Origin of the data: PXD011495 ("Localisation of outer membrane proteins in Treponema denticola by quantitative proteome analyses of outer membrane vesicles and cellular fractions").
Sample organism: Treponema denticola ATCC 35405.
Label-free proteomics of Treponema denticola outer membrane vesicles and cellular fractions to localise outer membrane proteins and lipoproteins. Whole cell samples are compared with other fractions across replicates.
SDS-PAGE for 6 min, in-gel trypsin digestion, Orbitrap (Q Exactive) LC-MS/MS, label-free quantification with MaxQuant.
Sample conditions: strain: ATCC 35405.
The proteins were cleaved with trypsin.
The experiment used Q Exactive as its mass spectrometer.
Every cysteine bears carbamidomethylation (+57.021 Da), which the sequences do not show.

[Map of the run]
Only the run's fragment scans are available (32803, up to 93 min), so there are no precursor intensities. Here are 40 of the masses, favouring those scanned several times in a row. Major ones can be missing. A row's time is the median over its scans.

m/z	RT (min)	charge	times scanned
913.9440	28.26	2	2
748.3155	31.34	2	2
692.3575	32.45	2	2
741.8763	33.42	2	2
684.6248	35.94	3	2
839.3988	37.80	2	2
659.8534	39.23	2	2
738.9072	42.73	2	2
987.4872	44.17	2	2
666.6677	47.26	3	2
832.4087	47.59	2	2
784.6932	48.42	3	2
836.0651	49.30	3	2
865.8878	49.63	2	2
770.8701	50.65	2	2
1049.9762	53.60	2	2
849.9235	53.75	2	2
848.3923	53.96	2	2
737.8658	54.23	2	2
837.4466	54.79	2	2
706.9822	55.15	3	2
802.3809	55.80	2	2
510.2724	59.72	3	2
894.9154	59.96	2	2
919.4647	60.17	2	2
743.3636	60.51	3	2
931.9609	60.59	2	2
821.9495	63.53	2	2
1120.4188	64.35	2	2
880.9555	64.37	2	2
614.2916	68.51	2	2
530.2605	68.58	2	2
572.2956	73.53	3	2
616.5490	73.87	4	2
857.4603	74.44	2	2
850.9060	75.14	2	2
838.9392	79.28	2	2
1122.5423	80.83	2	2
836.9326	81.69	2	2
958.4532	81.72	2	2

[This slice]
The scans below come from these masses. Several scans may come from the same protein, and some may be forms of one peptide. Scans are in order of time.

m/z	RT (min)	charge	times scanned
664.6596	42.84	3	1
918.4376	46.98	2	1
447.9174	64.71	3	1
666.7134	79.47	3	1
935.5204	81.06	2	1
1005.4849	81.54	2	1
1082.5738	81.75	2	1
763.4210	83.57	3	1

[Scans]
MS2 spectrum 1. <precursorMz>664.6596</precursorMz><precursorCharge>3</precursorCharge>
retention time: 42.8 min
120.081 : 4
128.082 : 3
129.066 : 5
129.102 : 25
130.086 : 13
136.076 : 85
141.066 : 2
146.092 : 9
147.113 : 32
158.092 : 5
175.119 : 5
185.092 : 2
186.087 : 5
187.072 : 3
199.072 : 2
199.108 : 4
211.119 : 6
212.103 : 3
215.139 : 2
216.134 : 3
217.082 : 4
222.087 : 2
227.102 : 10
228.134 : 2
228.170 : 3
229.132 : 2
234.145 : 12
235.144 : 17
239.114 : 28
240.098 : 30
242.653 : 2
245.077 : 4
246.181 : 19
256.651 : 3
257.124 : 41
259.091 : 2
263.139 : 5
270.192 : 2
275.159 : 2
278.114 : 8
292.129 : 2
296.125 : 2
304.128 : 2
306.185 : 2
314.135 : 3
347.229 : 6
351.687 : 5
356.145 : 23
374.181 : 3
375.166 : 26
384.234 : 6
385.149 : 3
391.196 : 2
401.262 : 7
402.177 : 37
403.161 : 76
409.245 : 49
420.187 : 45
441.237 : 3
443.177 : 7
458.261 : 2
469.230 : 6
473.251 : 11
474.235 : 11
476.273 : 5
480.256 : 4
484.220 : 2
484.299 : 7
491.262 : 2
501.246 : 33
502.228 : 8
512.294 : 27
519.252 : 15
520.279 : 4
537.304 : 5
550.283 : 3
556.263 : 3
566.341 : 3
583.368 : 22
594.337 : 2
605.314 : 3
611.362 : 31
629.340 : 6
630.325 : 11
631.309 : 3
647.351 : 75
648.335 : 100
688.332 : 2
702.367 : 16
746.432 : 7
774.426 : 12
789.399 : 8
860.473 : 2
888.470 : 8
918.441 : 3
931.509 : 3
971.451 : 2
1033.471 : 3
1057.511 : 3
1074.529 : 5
Peptide: RLNQVYNADESPEEISK (very high)
Source protein: Membrane protein, putative (TDE_0469, Q73QH4)
Peak assignments:
Imm-Y 136.076
y1 147.113
b5 611.362
b4 512.294
y1-H2O 129.102
internal-PEE 356.145
a5 583.368
y6 702.367
y1-NH3 130.086
y2 234.145
b6 774.426
y7 789.399
b7 888.470
a6 746.432
internal-ESPE 443.177
a4 484.299
b3 384.234
y3 347.229
internal-PEEI 469.230
y6 2+ 351.687
b9 1074.529
y4 476.273
b8 2+ 480.256
b4 2+ 256.651
internal-PEEIS 556.263
y9 1033.471
b9-NH3 1057.511
y5 605.314
internal-ESP 314.135
y2-H2O 216.134
y8 918.441
b5-NH3 594.337
a7 860.473
b2 270.192
b5 2+ 306.185
internal-QVY 391.196
internal-ESP-H2O 296.125
y4-H2O 458.261

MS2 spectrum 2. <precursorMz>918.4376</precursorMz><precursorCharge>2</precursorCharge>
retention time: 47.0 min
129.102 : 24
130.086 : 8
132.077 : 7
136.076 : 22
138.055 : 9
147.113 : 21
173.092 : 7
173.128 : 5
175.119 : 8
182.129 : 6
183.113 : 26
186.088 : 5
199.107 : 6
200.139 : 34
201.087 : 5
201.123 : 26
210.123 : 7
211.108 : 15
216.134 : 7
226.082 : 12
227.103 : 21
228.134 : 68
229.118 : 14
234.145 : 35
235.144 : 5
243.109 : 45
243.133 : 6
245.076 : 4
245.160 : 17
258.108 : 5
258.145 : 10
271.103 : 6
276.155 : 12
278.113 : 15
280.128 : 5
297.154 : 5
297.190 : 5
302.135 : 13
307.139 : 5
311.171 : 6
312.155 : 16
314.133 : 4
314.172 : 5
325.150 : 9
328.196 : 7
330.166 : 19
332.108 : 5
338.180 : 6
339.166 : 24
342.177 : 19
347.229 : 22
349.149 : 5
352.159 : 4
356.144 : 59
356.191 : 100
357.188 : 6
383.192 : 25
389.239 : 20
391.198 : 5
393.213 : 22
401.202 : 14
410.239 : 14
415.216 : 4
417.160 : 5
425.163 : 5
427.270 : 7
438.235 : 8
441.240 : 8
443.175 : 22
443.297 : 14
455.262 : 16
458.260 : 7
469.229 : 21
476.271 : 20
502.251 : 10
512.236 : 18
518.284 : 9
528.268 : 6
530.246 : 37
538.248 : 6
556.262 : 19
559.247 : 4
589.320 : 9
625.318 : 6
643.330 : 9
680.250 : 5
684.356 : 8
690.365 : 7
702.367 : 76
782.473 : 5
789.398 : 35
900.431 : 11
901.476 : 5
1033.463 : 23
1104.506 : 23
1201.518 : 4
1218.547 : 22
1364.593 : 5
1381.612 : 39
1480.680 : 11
Compared with scan 1, the neutral mass is about 156.10 Da lighter. Recurring here: that scan's y1, y2, y3, y4, y6, y7 and y9. Shifted by that mass: that scan's b3 to 228.134 (b2 here), b4 to 356.191 (b3 here), b5 to 455.262 (b4 here).
Peptide: LNQVYNADESPEEISK (very high)
Source protein: Membrane protein, putative (TDE_0469, Q73QH4)
Peak assignments:
b3 356.191
y6 702.367
b2 228.134
internal-PEE 356.144
internal-NQ 243.109
y12 1381.612
y7 789.398
y2 234.145
a2 200.139
internal-IS 201.123
internal-IS-H2O 183.113
y1-H2O 129.102
b3-NH3 339.166
y9 1033.463
y10 1104.506
y11 1218.547
Imm-Y 136.076
internal-ESPE 443.175
y3 347.229
internal-PE 227.103
internal-PEEI 469.229
y1 147.113
y4 476.271
internal-NQV 342.177
internal-EIS 330.166
internal-PEEIS 556.262
internal-EIS-H2O 312.155
b4 455.262
b2-NH3 211.108
internal-YN 278.113
y13 1480.680
y1-NH3 130.086
b4-NH3 438.235
y6-H2O 684.356
a3 328.196
y2-H2O 216.134
a4 427.270
b2-H2O 210.123
y4-H2O 458.260
b3-H2O 338.180
internal-EI 243.133
internal-PE-CO 199.107
internal-IS-CO 173.128
internal-QVY 391.198
internal-NA 186.088
internal-YNA 349.149
internal-DES 332.108
y12-NH3 1364.593
y11-NH3 1201.518
internal-ESP 314.133
internal-DE 245.076

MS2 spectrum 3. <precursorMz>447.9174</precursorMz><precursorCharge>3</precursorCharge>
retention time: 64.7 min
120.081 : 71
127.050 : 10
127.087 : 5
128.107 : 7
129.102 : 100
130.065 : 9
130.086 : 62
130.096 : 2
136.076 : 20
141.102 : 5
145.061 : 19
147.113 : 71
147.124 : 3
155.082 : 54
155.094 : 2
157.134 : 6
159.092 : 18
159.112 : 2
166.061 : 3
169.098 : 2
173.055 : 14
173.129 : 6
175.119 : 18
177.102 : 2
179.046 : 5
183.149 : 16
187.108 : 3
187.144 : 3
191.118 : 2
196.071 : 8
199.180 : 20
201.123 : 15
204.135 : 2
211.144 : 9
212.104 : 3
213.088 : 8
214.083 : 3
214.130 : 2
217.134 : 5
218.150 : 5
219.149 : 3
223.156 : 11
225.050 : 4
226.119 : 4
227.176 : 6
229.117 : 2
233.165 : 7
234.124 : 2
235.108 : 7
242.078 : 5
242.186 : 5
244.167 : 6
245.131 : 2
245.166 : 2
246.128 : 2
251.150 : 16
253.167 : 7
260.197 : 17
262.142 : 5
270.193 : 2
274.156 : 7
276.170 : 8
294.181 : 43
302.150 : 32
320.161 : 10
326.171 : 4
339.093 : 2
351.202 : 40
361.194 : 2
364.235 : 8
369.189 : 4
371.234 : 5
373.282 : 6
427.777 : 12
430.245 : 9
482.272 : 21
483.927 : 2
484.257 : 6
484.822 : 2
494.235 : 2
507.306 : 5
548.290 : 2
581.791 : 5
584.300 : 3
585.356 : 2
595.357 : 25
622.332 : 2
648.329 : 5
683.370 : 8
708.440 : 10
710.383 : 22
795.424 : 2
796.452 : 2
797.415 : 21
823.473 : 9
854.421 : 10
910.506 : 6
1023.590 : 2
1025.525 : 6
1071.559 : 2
Peptide: DGSDILRPDILK (very high)
Source protein: Membrane protein, putative (TDE_0469, Q73QH4)
Peak assignments:
y1-H2O 129.102
y1 147.113
y1-NH3 130.086
internal-LRPD 482.272
a2 145.061
y2 260.197
b2 173.055
y7 2+ 427.777
b8 854.421
y3 373.282
y6 2+ 371.234
y2-H2O 242.186
b3-H2O 242.078
internal-PDI 326.171
internal-RPD 369.189
y3 2+ 187.144
y5 585.356

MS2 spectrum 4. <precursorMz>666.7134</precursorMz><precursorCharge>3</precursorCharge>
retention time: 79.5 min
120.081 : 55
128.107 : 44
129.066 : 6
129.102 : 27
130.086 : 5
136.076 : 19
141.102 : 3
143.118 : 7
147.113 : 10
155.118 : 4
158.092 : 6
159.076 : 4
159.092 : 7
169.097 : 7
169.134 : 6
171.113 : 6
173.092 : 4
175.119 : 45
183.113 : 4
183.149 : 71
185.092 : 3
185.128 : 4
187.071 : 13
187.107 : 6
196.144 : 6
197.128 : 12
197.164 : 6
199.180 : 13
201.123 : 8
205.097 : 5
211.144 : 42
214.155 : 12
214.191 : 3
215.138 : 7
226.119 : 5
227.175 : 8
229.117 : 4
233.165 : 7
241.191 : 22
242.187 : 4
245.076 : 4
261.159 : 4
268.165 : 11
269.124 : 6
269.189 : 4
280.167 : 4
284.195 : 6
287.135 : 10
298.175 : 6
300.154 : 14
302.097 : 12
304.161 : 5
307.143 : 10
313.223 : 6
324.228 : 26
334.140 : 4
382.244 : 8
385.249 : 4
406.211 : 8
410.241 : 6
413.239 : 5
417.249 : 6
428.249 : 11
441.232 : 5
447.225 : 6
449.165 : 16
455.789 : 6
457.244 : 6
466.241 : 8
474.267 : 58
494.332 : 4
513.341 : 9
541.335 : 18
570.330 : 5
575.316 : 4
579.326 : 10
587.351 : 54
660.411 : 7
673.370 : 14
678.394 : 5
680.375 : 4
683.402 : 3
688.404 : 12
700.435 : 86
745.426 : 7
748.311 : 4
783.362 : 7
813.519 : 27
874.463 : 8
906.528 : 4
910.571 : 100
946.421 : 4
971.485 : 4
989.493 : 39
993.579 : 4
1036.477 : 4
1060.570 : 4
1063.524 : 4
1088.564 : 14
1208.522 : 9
Peptide: KIADIFGEDVPILIGIER (very high)
Source protein: Membrane protein, putative (TDE_0469, Q73QH4)
Peak assignments:
y8 910.571
y6 700.435
internal-PI-CO 183.149
y4 474.267
Imm-F 120.081
y5 587.351
y1 175.119
internal-PI 211.144
b9 989.493
y7 813.519
internal-PIL 324.228
b5 541.335
internal-FGED 449.165
b10 1088.564
internal-IAD 300.154
internal-AD 187.071
internal-IL-CO 199.180
internal-VP 197.128
b6 688.404
internal-GED 302.097
b4 428.249
y2-NH3 287.135
a5 513.341
internal-IL 227.175
internal-DI-CO 201.123
b8 874.463
a6 660.411
internal-IG-CO 143.118
b7 745.426
internal-IF-CO 233.165
internal-IG 171.113
internal-ADIF 447.225
b4-H2O 410.241
y1-NH3 158.092
internal-VP-CO 169.134
y8 2+ 455.789
y4-NH3 457.244
internal-LIG 284.195
y3 417.249
b3 313.223
y5-NH3 570.330
y2 304.161
internal-FG 205.097
internal-IADI 413.239
internal-FGE 334.140
internal-ED 245.076
internal-DI 229.117
internal-AD-CO 159.076
b2 242.187
b9-H2O 971.485
a10 1060.570
internal-IF 261.159
internal-IA 185.128
internal-PILIG 494.332
y6-NH3 683.402
a2 214.191

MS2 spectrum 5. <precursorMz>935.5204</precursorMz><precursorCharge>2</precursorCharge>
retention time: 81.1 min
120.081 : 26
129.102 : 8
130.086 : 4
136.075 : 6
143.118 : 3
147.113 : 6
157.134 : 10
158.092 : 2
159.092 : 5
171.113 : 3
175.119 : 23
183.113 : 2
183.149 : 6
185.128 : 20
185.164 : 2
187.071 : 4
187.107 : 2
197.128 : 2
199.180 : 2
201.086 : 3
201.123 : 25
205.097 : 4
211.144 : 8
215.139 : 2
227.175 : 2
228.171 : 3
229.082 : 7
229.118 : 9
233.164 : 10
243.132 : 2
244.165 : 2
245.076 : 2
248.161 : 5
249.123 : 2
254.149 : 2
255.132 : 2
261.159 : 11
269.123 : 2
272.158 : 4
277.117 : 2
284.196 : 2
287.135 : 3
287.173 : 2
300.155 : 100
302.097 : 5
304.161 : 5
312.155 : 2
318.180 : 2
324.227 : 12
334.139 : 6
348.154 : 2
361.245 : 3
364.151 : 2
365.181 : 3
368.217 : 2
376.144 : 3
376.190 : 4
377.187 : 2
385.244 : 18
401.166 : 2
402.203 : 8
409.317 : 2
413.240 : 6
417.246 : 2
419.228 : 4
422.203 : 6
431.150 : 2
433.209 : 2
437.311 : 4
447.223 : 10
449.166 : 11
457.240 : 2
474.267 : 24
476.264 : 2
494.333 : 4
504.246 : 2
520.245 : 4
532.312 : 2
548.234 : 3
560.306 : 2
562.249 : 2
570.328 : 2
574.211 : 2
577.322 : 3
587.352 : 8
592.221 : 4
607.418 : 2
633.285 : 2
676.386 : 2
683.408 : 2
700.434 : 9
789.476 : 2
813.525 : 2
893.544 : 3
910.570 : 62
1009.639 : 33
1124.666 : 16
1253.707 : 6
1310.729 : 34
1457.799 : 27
Compared with scan 4, the neutral mass is about 128.09 Da lighter. Shared peaks include that scan's y1, y2, y3, y4, y5, y6, y7 and y8. Moved by the same mass: scan 4's b3 to 185.128 (b2 here), b4 to 300.155 (b3 here), b5 to 413.240 (b4 here), b6 to 560.306 (b5 here).
Peptide: IADIFGEDVPILIGIER (very high)
Source protein: Membrane protein, putative (TDE_0469, Q73QH4)
Peak assignments:
b3 300.155
y8 910.570
y12 1310.729
y9 1009.639
y13 1457.799
Imm-F 120.081
internal-DI-CO 201.123
y4 474.267
y1 175.119
b2 185.128
a4 385.244
y10 1124.666
internal-PIL 324.227
internal-FGED 449.166
internal-IF 261.159
internal-ADIF 447.223
internal-IF-CO 233.164
a2 157.134
internal-DI 229.118
y6 700.434
y5 587.352
internal-PI 211.144
b4 413.240
internal-FGE 334.139
y11 1253.707
internal-PI-CO 183.149
y2 304.161
internal-GED 302.097
internal-AD 187.071
a3 272.158
internal-FG 205.097
internal-PILIG 494.333
internal-PILI 437.311
y2-NH3 287.135
y8-NH3 893.544
internal-IG 171.113
internal-IG-CO 143.118
internal-GEDV 401.166
y6-NH3 683.408
y4-NH3 457.240
y5-NH3 570.328
internal-DIFG 433.209
internal-ED 245.076
b5 560.306
internal-VP 197.128
y3 417.246
a5 532.312
internal-DVP 312.155
internal-IFG 318.180
internal-LIG 284.196
y1-NH3 158.092
internal-IL-CO 199.180
internal-IL 227.175
internal-IE-CO 215.139
y7 813.525
internal-IE 243.132
internal-PILIGI 607.418

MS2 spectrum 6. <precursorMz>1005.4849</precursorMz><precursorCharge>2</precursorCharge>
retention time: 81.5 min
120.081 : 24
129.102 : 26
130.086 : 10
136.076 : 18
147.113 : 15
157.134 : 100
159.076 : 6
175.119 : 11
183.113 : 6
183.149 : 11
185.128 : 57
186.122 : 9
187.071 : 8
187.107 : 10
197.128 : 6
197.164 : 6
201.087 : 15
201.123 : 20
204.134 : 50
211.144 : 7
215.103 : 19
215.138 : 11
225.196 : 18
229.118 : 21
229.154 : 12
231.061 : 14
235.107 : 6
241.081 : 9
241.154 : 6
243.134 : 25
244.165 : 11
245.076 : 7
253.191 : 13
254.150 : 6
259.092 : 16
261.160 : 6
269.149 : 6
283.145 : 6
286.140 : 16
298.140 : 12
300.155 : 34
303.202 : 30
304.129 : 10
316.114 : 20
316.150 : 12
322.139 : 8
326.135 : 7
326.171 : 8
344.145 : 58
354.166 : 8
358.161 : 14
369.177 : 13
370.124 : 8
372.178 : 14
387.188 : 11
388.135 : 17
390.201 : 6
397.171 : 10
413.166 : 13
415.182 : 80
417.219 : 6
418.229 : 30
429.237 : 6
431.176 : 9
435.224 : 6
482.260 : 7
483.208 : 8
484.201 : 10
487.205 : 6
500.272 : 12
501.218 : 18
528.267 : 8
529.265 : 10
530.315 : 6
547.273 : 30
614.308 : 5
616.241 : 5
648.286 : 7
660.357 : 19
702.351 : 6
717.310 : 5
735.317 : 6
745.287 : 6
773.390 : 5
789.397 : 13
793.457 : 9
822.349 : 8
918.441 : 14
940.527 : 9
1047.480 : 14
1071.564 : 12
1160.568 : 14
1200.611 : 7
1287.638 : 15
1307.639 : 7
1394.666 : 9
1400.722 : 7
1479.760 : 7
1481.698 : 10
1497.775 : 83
Peptide: AIDDLSSFLEEEIEDVGK via the M+1 peak (very high)
Source protein: Membrane protein, putative (TDE_0469, Q73QH4)
Peak assignments:
a2 157.134
b4 415.182
internal-IDD 344.145
b2 185.128
y2 204.134
b3 300.155
y3 303.202
y5 547.273
y4 418.229
y1-H2O 129.102
Imm-F 120.081
y6 660.357
internal-LEEE 501.218
internal-EEE 388.135
y1 147.113
y10 1160.568
internal-IED 358.161
y9 1047.480
y8 918.441
internal-LEE 372.178
y7 789.397
a5 500.272
internal-DLS 316.150
internal-DLS-H2O 298.140
a4 387.188
internal-SSF-H2O 304.129
y13 1481.698
y1-NH3 130.086
y2-NH3 187.107
b4-H2O 397.171
y5-H2O 529.265
y2-H2O 186.122
internal-DDLS 431.176
y12 1394.666
internal-EEE-H2O 370.124
internal-LEE-H2O 354.166
internal-SSF 322.139
b5 528.267
y11 1307.639
internal-EIED 487.205
internal-FLE 390.201
internal-LSSF 435.224

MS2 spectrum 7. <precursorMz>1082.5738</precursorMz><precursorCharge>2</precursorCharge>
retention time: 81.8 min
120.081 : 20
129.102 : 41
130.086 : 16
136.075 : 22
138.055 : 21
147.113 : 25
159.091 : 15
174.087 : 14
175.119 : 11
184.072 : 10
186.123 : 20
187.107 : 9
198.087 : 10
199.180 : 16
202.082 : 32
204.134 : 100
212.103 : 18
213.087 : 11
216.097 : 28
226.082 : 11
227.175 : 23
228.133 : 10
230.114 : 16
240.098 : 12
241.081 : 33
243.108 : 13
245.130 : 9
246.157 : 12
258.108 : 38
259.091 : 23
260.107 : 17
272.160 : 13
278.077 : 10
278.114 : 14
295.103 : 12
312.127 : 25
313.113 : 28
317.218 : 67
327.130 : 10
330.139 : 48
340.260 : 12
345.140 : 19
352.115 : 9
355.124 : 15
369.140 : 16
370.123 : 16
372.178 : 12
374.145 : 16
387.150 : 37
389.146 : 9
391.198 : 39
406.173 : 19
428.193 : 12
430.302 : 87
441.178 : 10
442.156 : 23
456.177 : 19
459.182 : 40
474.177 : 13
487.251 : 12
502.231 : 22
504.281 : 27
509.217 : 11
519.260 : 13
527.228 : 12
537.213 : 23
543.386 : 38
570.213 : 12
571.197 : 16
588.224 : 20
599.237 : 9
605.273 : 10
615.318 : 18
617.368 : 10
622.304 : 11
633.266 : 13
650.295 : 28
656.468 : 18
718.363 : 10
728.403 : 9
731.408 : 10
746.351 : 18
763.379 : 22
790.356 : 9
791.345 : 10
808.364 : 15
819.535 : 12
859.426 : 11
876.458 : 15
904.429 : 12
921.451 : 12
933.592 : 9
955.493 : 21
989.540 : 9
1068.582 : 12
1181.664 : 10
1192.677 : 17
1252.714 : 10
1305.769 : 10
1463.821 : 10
Peptide: NSQEELSAIMQNYLILLGK (very high)
Source protein: Membrane protein, putative (TDE_0469, Q73QH4)
Peak assignments:
y2 204.134
y4 430.302
y3 317.218
b3 330.139
y1-H2O 129.102
b4 459.182
internal-NYL 391.198
y5 543.386
internal-QEE 387.150
b2 202.082
b3-NH3 313.113
internal-NYLI 504.281
y1 147.113
b3-H2O 312.127
internal-MQNY 537.213
b4-NH3 442.156
Imm-Y 136.075
b5 588.224
y2-H2O 186.123
internal-SQE 345.140
internal-QNY 406.173
y6 656.468
y10 1192.677
y1-NH3 130.086
b5-NH3 571.197
internal-QEE-H2O 369.140
a2 174.087
internal-QNYL 519.260
internal-LSA 272.160
internal-LIL 340.260
internal-EEL 372.178
b5-H2O 570.213
y7 819.535
y13 1463.821
b4-H2O 441.178
internal-SQE-H2O 327.130
y11 1305.769
b2-H2O 184.072
y2-NH3 187.107

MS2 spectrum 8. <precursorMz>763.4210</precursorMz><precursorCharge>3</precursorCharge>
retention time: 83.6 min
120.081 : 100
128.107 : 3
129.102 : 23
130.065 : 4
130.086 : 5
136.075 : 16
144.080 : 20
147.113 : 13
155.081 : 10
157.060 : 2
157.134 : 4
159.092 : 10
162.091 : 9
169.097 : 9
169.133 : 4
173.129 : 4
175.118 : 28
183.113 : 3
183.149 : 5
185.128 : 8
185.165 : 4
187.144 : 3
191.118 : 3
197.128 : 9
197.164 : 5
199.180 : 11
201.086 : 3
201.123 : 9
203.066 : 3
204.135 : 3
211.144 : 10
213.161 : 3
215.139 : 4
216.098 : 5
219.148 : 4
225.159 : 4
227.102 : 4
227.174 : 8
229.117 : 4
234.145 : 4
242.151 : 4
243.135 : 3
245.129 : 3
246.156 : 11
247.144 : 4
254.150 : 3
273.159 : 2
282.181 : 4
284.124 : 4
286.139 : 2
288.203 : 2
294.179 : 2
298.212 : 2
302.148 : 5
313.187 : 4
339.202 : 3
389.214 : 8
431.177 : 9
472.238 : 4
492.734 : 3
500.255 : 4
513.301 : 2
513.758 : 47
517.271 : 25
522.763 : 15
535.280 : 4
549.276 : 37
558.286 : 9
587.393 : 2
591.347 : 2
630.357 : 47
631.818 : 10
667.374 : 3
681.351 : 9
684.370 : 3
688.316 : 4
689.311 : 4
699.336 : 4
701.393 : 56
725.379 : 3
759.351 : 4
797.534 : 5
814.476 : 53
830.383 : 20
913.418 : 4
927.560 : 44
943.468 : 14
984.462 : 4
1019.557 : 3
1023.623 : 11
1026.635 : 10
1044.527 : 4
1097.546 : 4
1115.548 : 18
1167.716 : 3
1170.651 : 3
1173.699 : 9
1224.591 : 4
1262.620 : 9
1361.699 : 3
Peptide: no confident match

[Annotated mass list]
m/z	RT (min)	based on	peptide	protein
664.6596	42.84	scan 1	RLNQVYNADESPEEISK	Membrane protein, putative (Q73QH4)
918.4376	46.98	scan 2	LNQVYNADESPEEISK	Membrane protein, putative (Q73QH4)
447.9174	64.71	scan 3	DGSDILRPDILK	Membrane protein, putative (Q73QH4)
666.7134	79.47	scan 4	KIADIFGEDVPILIGIER	Membrane protein, putative (Q73QH4)
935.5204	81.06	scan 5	IADIFGEDVPILIGIER	Membrane protein, putative (Q73QH4)
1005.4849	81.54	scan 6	AIDDLSSFLEEEIEDVGK via the M+1 peak	Membrane protein, putative (Q73QH4)
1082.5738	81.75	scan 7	NSQEELSAIMQNYLILLGK	Membrane protein, putative (Q73QH4)
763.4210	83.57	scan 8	unassigned	-

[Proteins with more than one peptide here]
- Scans 1, 2, 3, 4, 5, 6 and 7: 7 peptides of Membrane protein, putative (TDE_0469, Q73QH4). These scans cover residues 62-79, 479-508, 518-534 and 634-652 of its 905 residues.